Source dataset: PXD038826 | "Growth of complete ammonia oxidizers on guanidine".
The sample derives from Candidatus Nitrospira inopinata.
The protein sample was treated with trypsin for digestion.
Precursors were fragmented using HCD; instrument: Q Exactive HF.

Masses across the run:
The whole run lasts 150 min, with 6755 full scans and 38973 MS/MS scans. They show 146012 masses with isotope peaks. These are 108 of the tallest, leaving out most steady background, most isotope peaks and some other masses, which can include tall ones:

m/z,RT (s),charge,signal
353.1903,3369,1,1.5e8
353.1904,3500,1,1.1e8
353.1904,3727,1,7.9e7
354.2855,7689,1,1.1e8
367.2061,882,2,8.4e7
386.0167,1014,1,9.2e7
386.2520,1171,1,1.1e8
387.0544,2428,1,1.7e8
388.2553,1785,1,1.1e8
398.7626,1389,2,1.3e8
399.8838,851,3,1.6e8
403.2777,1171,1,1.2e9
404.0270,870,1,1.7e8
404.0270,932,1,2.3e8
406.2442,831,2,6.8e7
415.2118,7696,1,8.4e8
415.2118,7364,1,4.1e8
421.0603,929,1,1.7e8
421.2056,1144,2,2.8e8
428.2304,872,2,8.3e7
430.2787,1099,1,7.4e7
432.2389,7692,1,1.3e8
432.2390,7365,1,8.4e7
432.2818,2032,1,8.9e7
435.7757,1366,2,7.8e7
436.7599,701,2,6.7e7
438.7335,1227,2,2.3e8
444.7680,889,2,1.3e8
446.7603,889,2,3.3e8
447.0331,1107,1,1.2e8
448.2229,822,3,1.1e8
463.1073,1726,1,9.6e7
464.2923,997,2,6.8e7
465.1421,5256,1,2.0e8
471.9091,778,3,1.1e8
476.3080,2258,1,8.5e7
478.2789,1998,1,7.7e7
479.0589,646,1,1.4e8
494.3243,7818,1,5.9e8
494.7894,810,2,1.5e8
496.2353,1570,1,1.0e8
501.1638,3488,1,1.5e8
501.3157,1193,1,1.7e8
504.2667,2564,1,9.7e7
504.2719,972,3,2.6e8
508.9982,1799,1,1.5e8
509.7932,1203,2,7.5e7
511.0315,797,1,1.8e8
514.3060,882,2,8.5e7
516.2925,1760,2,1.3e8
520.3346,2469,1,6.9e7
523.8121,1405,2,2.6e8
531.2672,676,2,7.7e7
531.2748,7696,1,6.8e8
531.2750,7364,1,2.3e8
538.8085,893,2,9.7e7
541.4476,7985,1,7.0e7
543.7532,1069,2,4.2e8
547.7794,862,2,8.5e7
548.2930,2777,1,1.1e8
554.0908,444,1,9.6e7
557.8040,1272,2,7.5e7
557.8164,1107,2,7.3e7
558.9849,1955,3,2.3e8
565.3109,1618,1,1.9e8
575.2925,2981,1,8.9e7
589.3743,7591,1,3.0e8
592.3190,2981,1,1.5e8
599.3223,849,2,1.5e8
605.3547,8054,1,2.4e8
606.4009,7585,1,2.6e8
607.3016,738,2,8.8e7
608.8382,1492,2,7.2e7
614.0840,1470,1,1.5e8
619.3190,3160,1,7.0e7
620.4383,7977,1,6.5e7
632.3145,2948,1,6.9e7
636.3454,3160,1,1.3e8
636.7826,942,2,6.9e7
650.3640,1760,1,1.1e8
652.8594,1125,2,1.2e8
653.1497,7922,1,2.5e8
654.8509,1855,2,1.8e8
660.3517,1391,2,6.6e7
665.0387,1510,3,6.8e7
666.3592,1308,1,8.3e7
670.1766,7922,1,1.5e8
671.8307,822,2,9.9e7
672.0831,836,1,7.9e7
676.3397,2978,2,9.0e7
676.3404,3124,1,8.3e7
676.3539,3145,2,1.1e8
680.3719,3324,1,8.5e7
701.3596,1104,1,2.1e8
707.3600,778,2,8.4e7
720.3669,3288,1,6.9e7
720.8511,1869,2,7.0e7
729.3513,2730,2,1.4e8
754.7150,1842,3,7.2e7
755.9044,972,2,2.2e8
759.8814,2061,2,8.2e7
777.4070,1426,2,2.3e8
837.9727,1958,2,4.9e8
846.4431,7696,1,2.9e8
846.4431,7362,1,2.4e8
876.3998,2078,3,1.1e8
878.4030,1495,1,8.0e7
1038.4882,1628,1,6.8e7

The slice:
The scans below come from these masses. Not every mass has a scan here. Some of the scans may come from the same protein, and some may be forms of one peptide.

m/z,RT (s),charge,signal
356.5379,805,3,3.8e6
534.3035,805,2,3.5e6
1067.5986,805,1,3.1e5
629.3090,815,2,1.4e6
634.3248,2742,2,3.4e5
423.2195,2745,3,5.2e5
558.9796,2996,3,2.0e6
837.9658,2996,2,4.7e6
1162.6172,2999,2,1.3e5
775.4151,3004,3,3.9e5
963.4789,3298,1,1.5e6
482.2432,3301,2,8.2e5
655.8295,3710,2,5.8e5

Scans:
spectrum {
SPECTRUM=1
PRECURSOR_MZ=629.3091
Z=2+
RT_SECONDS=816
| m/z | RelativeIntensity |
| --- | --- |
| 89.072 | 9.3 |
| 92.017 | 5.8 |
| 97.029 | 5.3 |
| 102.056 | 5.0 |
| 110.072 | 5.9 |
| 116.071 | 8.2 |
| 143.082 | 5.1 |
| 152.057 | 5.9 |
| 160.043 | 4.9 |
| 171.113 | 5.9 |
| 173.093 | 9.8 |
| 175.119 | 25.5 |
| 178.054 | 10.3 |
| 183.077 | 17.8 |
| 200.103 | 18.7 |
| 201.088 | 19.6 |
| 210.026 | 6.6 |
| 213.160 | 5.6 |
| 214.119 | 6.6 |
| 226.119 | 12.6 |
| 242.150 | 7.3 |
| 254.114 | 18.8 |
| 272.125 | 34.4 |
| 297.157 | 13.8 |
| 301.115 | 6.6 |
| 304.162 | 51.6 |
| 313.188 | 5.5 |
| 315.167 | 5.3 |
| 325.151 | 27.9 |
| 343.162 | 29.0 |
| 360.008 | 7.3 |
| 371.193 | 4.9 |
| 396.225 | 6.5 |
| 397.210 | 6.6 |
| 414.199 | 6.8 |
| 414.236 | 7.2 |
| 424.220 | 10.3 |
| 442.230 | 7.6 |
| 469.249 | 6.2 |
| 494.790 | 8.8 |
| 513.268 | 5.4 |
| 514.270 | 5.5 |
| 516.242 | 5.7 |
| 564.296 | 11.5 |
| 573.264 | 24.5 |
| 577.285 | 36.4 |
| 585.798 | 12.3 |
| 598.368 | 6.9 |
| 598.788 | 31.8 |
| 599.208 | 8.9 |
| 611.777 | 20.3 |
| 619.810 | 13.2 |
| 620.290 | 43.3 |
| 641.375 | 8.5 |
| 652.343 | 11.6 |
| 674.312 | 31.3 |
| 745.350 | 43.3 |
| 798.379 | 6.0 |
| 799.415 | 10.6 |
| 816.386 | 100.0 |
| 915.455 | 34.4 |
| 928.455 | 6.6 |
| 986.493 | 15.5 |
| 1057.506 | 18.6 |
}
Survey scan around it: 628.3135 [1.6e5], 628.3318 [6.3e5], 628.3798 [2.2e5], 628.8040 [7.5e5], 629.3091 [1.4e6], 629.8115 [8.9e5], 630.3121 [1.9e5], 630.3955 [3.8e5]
Labelled peaks:
- 102.06: a1+
- 143.08: internal-AA
- 171.11: internal-AV
- 173.09: a2+
- 175.12: y1+
- 183.08: b2-H2O+
- 201.09: b2+
- 214.12: internal-AAA
- 242.15: internal-AAV
- 254.11: b3-H2O+
- 272.13: b3+
- 304.16: y2+
- 313.19: internal-AAAV
- 315.17: a4+
- 325.15: b4-H2O+
- 343.16: b4+
- 414.24: a5+
- 424.22: b5-H2O+
- 442.23: b5+
- 513.27: b6+
- 516.24: y4+
- 573.26: y5+
- 674.31: y6+
- 745.35: y7+
- 798.38: y8-H2O+
- 816.39: y8+
- 915.46: y9+
- 986.49: y10+
Potential peptides:
- EAAAVAATGPDER, 99%
Source protein: YokE-like PH domain-containing protein (NITINOP_1903, A0A0S4KWS4, Candidatus Nitrospira)

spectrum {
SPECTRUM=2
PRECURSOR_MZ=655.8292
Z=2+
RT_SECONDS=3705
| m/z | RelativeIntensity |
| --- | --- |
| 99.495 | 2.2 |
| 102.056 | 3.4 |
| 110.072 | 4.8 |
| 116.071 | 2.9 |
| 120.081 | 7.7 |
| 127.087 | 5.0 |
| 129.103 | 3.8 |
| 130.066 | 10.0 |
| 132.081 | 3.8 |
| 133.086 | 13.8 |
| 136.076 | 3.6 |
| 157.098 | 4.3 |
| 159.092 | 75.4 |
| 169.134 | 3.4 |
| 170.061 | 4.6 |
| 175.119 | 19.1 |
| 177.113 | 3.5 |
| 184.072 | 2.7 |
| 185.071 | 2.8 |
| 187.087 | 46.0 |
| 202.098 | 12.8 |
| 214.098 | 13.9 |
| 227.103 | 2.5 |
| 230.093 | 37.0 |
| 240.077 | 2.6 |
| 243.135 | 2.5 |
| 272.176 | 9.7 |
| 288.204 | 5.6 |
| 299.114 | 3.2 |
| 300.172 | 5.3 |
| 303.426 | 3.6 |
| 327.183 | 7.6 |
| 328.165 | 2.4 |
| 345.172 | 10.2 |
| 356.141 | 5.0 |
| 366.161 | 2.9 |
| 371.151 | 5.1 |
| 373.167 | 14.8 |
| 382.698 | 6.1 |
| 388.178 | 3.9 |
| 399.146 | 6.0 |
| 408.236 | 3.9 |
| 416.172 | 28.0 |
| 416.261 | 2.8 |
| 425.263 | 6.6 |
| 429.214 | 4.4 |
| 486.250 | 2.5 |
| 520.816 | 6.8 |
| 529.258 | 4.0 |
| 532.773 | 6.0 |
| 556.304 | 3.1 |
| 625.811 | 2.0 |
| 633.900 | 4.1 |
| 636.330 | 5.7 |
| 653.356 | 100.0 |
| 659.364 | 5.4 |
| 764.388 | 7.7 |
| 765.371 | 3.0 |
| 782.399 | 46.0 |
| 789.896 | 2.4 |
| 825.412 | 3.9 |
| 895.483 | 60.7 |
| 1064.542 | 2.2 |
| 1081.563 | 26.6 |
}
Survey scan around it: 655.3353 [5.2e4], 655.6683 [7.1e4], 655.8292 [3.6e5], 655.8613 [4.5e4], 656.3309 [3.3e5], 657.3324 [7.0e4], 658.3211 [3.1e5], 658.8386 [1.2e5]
Labelled peaks:
- 102.06: imm E
- 110.07: imm H
- 159.09: imm W
- 175.12: y1+
- 202.10: a1+
- 227.10: internal-EP
- 230.09: b1+
- 243.14: internal-LE
- 272.18: internal-WL-CO
- 288.20: y2+
- 300.17: internal-WL
- 327.18: y5++
- 366.16: internal-PMH
- 382.70: y6-H2O++
- 388.18: a2+
- 408.24: y3-NH3+
- 416.17: b2+
- 425.26: y3+
- 429.21: internal-WLE
- 529.26: b3+
- 532.77: y8-NH3++
- 556.30: y4+
- 636.33: y5-NH3+
- 653.36: y5+
- 764.39: y6-H2O+
- 765.37: y6-NH3+
- 782.40: y6+
- 895.48: y7+
- 1064.54: y8-NH3+
- 1081.56: y8+
Potential peptides:
- [+43.0058]-WWLEPMHLR, 90%
Source protein: Phosphohistidine phosphatase SixA (NITINOP_2310, A0A0S4KZY8, Candidatus Nitrospira)

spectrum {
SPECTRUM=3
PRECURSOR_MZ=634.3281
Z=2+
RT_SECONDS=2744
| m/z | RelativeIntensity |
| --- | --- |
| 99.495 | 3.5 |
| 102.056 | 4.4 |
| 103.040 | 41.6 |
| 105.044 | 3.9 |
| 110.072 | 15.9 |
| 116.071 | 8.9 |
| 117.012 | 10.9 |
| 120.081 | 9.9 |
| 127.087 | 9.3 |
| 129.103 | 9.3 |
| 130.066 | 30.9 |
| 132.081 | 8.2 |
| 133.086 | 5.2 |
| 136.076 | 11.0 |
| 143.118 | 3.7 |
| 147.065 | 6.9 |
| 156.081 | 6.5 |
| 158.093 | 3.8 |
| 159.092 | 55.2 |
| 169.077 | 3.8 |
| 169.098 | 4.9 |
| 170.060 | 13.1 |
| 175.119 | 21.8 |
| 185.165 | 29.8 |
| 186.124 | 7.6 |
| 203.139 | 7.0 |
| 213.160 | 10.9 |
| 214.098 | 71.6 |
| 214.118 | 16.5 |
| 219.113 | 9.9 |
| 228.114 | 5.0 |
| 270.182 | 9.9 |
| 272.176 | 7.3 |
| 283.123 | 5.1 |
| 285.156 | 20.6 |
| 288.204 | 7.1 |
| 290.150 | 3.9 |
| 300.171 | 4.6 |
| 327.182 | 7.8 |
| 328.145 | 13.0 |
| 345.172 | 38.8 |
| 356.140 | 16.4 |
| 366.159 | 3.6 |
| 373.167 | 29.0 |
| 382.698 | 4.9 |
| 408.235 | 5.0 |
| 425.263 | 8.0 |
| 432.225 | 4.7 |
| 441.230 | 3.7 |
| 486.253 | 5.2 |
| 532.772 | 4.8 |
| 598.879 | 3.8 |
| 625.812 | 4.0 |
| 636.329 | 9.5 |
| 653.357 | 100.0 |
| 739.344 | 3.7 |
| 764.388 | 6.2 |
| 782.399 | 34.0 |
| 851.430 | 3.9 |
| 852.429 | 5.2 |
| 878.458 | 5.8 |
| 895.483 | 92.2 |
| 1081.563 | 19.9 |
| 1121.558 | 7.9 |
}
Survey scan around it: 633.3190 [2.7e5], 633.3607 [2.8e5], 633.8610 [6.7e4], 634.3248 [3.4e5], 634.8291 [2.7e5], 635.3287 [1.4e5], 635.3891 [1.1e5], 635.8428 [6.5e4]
Compared with scan 2, the neutral mass is about 43.00 Da lighter. The peaks in common include that scan's y1+, y2+, y3+, y5+, y5++, y6+, y7+ and y8+. Moved by the same mass: scan 2's b2+ to 373.17, b3+ to 486.25.
Labelled peaks:
- 102.06: imm E
- 110.07: imm H
- 158.09: y1-NH3+
- 159.09: imm W
- 175.12: y1+
- 272.18: internal-WL-CO
- 288.20: y2+
- 300.17: internal-WL
- 327.18: y5++
- 345.17: a2+
- 366.16: internal-PMH
- 373.17: b2+
- 382.70: y6-H2O++
- 408.24: y3-NH3+
- 425.26: y3+
- 486.25: b3+
- 532.77: y8-NH3++
- 625.81: prec-NH3++
- 636.33: y5-NH3+
- 653.36: y5+
- 764.39: y6-H2O+
- 782.40: y6+
- 878.46: y7-NH3+
- 895.48: y7+
- 1081.56: y8+
Potential peptides:
- WWLEPMHLR, 99%
Source protein: Phosphohistidine phosphatase SixA (NITINOP_2310, A0A0S4KZY8, Candidatus Nitrospira)

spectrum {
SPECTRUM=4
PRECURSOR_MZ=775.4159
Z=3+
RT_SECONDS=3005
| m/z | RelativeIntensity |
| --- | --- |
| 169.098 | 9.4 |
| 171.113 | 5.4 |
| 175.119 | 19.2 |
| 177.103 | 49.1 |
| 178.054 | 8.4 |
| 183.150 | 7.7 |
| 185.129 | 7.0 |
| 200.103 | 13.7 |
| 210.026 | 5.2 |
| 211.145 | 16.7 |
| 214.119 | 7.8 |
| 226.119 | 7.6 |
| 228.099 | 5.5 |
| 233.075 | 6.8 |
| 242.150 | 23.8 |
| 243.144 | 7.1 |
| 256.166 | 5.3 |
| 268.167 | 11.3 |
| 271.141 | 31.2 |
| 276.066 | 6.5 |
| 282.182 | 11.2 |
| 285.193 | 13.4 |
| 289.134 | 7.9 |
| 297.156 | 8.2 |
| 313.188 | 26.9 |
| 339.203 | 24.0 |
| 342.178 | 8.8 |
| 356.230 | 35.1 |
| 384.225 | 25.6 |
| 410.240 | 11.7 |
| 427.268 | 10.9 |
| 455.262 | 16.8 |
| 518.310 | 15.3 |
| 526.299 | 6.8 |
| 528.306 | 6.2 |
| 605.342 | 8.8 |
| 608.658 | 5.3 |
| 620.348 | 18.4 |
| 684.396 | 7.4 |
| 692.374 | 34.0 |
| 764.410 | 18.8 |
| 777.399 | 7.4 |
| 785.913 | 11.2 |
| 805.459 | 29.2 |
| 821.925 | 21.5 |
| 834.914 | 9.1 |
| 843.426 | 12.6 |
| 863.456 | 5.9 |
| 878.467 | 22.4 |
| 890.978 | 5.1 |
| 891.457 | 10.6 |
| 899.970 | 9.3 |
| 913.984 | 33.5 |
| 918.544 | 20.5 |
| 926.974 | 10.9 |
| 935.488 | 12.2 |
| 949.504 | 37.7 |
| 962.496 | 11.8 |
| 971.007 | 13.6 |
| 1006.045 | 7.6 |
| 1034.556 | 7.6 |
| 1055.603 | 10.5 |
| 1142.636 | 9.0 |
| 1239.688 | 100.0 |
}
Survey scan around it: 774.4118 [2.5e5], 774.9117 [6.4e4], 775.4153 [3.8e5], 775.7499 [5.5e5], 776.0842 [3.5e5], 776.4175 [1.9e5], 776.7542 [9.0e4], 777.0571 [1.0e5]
Labelled peaks:
- 171.11: internal-GL
- 175.12: y1+
- 185.13: internal-LA
- 200.10: internal-AAG
- 214.12: b3+
- 242.15: internal-AGL
- 243.14: a4+
- 256.17: internal-LAA
- 271.14: b4+
- 276.07: internal-DC[+57.0215]
- 313.19: internal-AAGL
- 356.23: a5+
- 384.23: b5+
- 427.27: a6+
- 455.26: b6+
- 518.31: y4+
- 526.30: b7+
- 528.31: y9++
- 605.34: y5+
- 620.35: y11++
- 692.37: y6+
- 777.40: y13-NH3++
- 785.91: y13++
- 805.46: y7+
- 834.91: y14-NH3++
- 843.43: y14++
- 891.46: y15-NH3++
- 899.97: y15++
- 918.54: y8+
- 926.97: y16-NH3++
- 935.49: y16++
- 962.50: y17-NH3++
- 971.01: y17++
- 1055.60: y9+
- 1142.64: y10+
- 1239.69: y11+
Potential peptides:
- AAAGLAALDC[+57.0215]K[+43.0058]PSHLISSPFVR, 70%
Source protein: Phosphohistidine phosphatase SixA (NITINOP_2310, A0A0S4KZY8, Candidatus Nitrospira), if the peptide is right

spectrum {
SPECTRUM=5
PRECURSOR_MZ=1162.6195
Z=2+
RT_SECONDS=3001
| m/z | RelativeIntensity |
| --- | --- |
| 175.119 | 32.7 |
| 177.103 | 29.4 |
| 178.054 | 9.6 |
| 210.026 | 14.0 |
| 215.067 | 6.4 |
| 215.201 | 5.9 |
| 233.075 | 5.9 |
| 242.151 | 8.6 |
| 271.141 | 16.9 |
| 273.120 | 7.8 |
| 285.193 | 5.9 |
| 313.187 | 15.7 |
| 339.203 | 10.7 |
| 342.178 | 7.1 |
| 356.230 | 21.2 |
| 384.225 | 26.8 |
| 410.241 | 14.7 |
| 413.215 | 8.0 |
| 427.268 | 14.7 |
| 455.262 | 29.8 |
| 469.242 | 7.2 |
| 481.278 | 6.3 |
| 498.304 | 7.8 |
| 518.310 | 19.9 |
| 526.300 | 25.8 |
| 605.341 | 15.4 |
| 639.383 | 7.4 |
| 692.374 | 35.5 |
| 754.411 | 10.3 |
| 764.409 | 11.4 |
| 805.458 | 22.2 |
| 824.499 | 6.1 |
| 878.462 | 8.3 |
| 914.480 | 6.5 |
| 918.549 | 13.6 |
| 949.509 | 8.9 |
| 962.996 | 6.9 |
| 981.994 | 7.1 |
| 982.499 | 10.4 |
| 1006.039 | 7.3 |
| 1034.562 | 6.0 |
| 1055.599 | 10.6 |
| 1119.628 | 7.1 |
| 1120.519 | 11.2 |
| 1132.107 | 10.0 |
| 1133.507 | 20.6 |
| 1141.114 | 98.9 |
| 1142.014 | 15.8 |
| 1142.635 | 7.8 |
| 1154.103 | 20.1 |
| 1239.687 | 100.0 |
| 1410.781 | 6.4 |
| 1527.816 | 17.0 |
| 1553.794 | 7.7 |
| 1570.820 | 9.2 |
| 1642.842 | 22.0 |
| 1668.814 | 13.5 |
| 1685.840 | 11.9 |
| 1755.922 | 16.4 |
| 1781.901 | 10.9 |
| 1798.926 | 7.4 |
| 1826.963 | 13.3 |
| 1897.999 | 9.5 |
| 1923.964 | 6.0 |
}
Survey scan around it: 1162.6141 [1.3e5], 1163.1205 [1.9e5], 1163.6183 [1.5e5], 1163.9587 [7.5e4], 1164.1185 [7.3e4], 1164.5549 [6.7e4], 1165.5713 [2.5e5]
Labelled peaks:
- 175.12: y1+
- 242.15: internal-AGL
- 271.14: b4+
- 313.19: internal-AAGL
- 356.23: a5+
- 384.23: b5+
- 427.27: a6+
- 455.26: b6+
- 498.30: a7+
- 518.31: y4+
- 526.30: b7+
- 605.34: y5+
- 639.38: b8+
- 692.37: y6+
- 754.41: b9+
- 805.46: y7+
- 918.55: y8+
- 1055.60: y9+
- 1142.64: y10+
- 1154.10: prec-NH3++
- 1239.69: y11+
- 1410.78: y12+
- 1553.79: y13-NH3+
- 1570.82: y13+
- 1668.81: y14-NH3+
- 1685.84: y14+
- 1781.90: y15-NH3+
- 1798.93: y15+
- 1923.96: y17-NH3+
Potential peptides:
- AAAGLAALDC[+57.0215]K[+43.0058]PSHLISSPFVR, 90%
Source protein: Phosphohistidine phosphatase SixA (NITINOP_2310, A0A0S4KZY8, Candidatus Nitrospira)

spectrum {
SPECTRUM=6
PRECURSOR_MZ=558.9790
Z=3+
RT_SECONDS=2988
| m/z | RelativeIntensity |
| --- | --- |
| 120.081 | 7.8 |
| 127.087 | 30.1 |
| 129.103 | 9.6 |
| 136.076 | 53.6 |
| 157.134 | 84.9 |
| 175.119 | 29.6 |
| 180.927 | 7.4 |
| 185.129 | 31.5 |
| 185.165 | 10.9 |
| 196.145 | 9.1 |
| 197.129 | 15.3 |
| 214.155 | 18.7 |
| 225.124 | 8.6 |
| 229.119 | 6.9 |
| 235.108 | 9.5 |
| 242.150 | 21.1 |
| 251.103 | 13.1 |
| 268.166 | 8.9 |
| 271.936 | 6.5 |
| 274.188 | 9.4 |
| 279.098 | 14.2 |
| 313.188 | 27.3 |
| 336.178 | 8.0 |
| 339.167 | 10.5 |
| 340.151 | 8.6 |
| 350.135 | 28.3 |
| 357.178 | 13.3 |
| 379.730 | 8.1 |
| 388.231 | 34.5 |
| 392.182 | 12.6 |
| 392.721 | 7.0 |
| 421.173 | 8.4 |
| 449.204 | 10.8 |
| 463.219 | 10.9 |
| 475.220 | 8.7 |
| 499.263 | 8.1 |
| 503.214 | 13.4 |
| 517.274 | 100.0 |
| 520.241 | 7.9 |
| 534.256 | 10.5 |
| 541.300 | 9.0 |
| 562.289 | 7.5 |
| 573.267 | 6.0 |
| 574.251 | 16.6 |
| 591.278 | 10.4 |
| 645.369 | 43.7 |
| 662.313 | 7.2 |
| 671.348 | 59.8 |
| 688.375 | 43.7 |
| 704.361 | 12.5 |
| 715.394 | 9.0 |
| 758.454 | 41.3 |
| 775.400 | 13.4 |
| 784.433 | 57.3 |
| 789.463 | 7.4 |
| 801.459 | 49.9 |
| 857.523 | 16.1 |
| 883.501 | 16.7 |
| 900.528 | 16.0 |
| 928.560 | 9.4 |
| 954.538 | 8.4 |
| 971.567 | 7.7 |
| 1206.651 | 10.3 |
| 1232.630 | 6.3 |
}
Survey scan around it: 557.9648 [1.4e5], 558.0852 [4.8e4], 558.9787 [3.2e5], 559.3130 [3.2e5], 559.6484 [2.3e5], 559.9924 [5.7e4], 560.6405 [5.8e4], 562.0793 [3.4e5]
Labelled peaks:
- 136.08: imm Y
- 157.13: a2+
- 175.12: y1+
- 185.13: b2+
- 214.16: internal-LQ-CO
- 229.12: internal-ID
- 235.11: internal-YA
- 242.15: internal-LQ
- 251.10: internal-DY-CO
- 274.19: y2+
- 279.10: internal-DY
- 313.19: b3+
- 336.18: y5-NH3++
- 350.14: internal-DYA
- 357.18: internal-QID
- 388.23: y3+
- 392.18: internal-IDY
- 392.72: y6-NH3++
- 449.20: internal-DYAV
- 463.22: internal-IDYA
- 499.26: y4-H2O+
- 517.27: y4+
- 520.24: internal-QIDY
- 541.30: b5+
- 671.35: y5-NH3+
- 688.38: y5+
- 704.36: b6+
- 775.40: b7+
- 784.43: y6-NH3+
- 801.46: y6+
- 883.50: y7-NH3+
- 900.53: y7+
- 954.54: y8-NH3+
- 971.57: y8+
- 1232.63: y10-NH3+
Potential peptides:
- ALQIDYAVLK[+43.0058]ENVR, 90%
Source protein: YokE-like PH domain-containing protein (NITINOP_1903, A0A0S4KWS4, Candidatus Nitrospira)

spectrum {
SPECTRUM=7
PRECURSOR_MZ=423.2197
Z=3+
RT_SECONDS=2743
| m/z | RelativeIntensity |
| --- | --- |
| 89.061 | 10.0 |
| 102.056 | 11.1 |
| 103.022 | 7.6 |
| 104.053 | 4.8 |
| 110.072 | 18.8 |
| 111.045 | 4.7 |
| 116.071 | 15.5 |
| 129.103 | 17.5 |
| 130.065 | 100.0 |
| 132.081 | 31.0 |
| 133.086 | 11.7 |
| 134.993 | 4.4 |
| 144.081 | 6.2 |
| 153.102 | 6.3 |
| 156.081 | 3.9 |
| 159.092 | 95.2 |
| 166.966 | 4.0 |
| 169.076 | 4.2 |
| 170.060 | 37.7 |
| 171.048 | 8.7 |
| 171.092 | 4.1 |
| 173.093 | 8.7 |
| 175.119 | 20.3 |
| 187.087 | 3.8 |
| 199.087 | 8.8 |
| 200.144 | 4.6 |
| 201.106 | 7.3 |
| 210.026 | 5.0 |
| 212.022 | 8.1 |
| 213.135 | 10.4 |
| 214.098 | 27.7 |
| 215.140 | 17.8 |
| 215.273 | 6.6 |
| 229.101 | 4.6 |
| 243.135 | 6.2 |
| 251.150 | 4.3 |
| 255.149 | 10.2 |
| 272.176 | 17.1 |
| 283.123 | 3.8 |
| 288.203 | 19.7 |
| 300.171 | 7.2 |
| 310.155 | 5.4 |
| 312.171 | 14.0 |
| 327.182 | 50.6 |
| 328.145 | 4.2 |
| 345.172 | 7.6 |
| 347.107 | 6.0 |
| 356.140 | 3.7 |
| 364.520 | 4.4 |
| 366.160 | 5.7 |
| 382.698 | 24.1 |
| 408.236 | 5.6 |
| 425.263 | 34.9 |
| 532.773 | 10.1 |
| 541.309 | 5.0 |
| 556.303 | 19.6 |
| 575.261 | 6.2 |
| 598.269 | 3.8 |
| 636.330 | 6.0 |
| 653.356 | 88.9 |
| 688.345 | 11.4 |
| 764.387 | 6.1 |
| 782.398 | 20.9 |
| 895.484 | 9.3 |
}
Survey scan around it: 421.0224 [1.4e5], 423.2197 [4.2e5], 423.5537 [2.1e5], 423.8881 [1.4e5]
The same neutral mass as scan 3, in a different charge state and at about the same time. The peaks in common include that scan's y1+, y2+, y3+, y5+, y5++, y6+ and y7+.
Labelled peaks:
- 102.06: imm E
- 104.05: imm M
- 110.07: imm H
- 159.09: imm W
- 175.12: y1+
- 201.11: internal-PM-CO
- 213.14: y3++
- 215.14: internal-LE-CO
- 229.10: internal-PM
- 243.14: internal-LE
- 251.15: internal-HL
- 272.18: internal-WL-CO
- 288.20: y2+
- 300.17: internal-WL
- 327.18: y5++
- 345.17: a2+
- 366.16: internal-PMH
- 382.70: y6-H2O++
- 408.24: y3-NH3+
- 425.26: y3+
- 532.77: y8-NH3++
- 556.30: y4+
- 636.33: y5-NH3+
- 653.36: y5+
- 764.39: y6-H2O+
- 782.40: y6+
- 895.48: y7+
Potential peptides:
- WWLEPMHLR, 99%
Source protein: Phosphohistidine phosphatase SixA (NITINOP_2310, A0A0S4KZY8, Candidatus Nitrospira)

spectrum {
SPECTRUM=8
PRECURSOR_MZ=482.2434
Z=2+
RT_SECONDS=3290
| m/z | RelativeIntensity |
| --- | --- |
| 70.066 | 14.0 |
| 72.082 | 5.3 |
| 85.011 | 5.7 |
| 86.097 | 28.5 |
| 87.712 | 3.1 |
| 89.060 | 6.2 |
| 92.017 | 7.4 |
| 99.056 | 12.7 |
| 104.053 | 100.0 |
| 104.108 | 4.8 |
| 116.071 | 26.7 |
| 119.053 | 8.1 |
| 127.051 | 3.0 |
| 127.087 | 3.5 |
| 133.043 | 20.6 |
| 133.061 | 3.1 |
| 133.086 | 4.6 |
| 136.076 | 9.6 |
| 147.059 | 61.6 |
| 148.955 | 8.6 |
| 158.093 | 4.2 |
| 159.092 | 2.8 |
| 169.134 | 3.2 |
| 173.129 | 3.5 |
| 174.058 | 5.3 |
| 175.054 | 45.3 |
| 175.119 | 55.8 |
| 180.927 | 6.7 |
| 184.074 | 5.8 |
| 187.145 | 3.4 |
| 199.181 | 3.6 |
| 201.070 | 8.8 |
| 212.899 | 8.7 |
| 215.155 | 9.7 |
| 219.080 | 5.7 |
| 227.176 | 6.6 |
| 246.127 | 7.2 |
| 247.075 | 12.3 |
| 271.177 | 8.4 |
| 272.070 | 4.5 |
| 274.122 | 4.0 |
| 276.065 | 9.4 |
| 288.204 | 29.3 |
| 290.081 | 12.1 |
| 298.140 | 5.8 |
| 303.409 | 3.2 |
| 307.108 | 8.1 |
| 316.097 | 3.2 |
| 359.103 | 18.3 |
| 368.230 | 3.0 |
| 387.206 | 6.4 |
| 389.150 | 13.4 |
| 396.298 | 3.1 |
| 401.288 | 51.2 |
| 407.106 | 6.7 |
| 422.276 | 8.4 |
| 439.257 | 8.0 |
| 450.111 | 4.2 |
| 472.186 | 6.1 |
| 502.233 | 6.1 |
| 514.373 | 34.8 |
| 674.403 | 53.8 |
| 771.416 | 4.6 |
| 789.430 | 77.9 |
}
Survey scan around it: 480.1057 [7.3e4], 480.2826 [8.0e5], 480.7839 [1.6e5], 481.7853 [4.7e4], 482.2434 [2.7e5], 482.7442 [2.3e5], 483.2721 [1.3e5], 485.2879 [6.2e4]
Labelled peaks:
- 86.10: imm L/I
- 104.05: imm M
- 133.04: imm C(cam)
- 147.06: a1+
- 158.09: y1-NH3+
- 175.05: b1+
- 175.12: y1+
- 199.18: internal-LL-CO
- 227.18: internal-LL
- 246.13: internal-C[+57.0215]L-CO
- 271.18: y2-NH3+
- 272.07: b2-H2O+
- 274.12: internal-C[+57.0215]L
- 276.07: internal-DC[+57.0215]
- 288.20: y2+
- 290.08: b2+
- 387.21: internal-C[+57.0215]LL
- 389.15: internal-DC[+57.0215]L
- 401.29: y3+
- 450.11: b3+
- 502.23: internal-DC[+57.0215]LL
- 514.37: y4+
- 674.40: y5+
- 771.42: y6-H2O+
- 789.43: y6+
Potential peptides:
- [+43.0058]-MDC[+57.0215]LLIR, 85%
Source protein: Phosphohistidine phosphatase SixA (NITINOP_2310, A0A0S4KZY8, Candidatus Nitrospira)

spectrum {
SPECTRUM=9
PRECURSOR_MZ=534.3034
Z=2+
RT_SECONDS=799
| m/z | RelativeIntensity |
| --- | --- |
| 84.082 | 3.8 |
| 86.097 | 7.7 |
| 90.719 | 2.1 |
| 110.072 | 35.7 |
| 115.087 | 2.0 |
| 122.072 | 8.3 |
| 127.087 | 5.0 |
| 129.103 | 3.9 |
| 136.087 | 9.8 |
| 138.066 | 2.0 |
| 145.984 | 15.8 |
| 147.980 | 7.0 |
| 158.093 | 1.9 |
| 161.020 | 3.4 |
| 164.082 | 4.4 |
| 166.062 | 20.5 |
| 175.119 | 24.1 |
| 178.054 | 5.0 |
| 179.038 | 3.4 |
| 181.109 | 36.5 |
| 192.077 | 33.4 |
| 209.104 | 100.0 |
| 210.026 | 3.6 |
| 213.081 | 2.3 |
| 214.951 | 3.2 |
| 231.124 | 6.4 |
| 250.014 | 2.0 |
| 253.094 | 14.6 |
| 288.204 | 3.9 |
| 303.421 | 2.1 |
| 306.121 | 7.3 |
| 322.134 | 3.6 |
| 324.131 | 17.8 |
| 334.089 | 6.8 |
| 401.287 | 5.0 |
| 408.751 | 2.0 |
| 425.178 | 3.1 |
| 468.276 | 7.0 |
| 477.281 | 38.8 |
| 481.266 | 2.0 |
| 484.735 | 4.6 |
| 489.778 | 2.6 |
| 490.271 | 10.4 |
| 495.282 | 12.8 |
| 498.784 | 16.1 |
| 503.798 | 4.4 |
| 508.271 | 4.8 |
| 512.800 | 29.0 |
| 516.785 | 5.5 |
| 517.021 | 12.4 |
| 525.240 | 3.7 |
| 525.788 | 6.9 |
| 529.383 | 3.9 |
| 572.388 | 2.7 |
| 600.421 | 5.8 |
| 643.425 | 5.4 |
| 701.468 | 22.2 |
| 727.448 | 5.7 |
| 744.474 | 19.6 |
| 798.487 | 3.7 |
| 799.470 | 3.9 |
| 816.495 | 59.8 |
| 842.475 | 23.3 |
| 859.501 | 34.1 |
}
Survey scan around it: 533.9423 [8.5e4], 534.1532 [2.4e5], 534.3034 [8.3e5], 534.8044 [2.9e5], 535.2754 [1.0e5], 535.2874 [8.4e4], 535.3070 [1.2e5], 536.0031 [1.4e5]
Labelled peaks:
- 86.10: imm L/I
- 110.07: imm H
- 158.09: y1-NH3+
- 175.12: y1+
- 181.11: a2+
- 209.10: b2+
- 253.09: internal-HD
- 288.20: y2+
- 306.12: b3-H2O+
- 324.13: b3+
- 401.29: y3+
- 425.18: b4+
- 489.78: y8-H2O++
- 490.27: y8-NH3++
- 498.78: y8++
- 525.79: prec-NH3++
- 572.39: y4+
- 643.43: y5+
- 727.45: y6-NH3+
- 744.47: y6+
- 842.48: y7-NH3+
- 859.50: y7+
Potential peptides:
- AHDTAK[+43.0058]LIR, 85%
Source protein: Phosphohistidine phosphatase SixA (NITINOP_2310, A0A0S4KZY8, Candidatus Nitrospira)

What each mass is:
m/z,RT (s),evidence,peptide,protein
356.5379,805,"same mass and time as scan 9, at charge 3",AHDTAK[+43.0058]LIR,Phosphohistidine phosphatase SixA (A0A0S4KZY8)
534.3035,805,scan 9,AHDTAK[+43.0058]LIR,Phosphohistidine phosphatase SixA (A0A0S4KZY8)
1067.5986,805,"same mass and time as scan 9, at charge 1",AHDTAK[+43.0058]LIR,Phosphohistidine phosphatase SixA (A0A0S4KZY8)
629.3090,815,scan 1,EAAAVAATGPDER,YokE-like PH domain-containing protein (A0A0S4KWS4)
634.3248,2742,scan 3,WWLEPMHLR,Phosphohistidine phosphatase SixA (A0A0S4KZY8)
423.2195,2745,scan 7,WWLEPMHLR,Phosphohistidine phosphatase SixA (A0A0S4KZY8)
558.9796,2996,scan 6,ALQIDYAVLK[+43.0058]ENVR,YokE-like PH domain-containing protein (A0A0S4KWS4)
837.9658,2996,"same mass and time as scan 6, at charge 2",ALQIDYAVLK[+43.0058]ENVR,YokE-like PH domain-containing protein (A0A0S4KWS4)
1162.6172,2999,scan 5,AAAGLAALDC[+57.0215]K[+43.0058]PSHLISSPFVR,Phosphohistidine phosphatase SixA (A0A0S4KZY8)
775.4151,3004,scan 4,AAAGLAALDC[+57.0215]K[+43.0058]PSHLISSPFVR (uncertain),"Phosphohistidine phosphatase SixA (A0A0S4KZY8), if the peptide is right"
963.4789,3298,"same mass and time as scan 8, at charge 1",[+43.0058]-MDC[+57.0215]LLIR,Phosphohistidine phosphatase SixA (A0A0S4KZY8)
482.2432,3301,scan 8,[+43.0058]-MDC[+57.0215]LLIR,Phosphohistidine phosphatase SixA (A0A0S4KZY8)
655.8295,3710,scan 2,[+43.0058]-WWLEPMHLR,Phosphohistidine phosphatase SixA (A0A0S4KZY8)

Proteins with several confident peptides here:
- Scans 1 and 6: 2 peptides of YokE-like PH domain-containing protein (NITINOP_1903, A0A0S4KWS4, Candidatus Nitrospira). These scans cover residues 15-41 of its 160 residues.
- Scans 2, 3, 5, 7, 8 and 9: 4 peptides of Phosphohistidine phosphatase SixA (NITINOP_2310, A0A0S4KZY8, Candidatus Nitrospira). These scans cover residues 1-7, 37-67 and 154-162 of its 169 residues. Scan 4 may belong here too.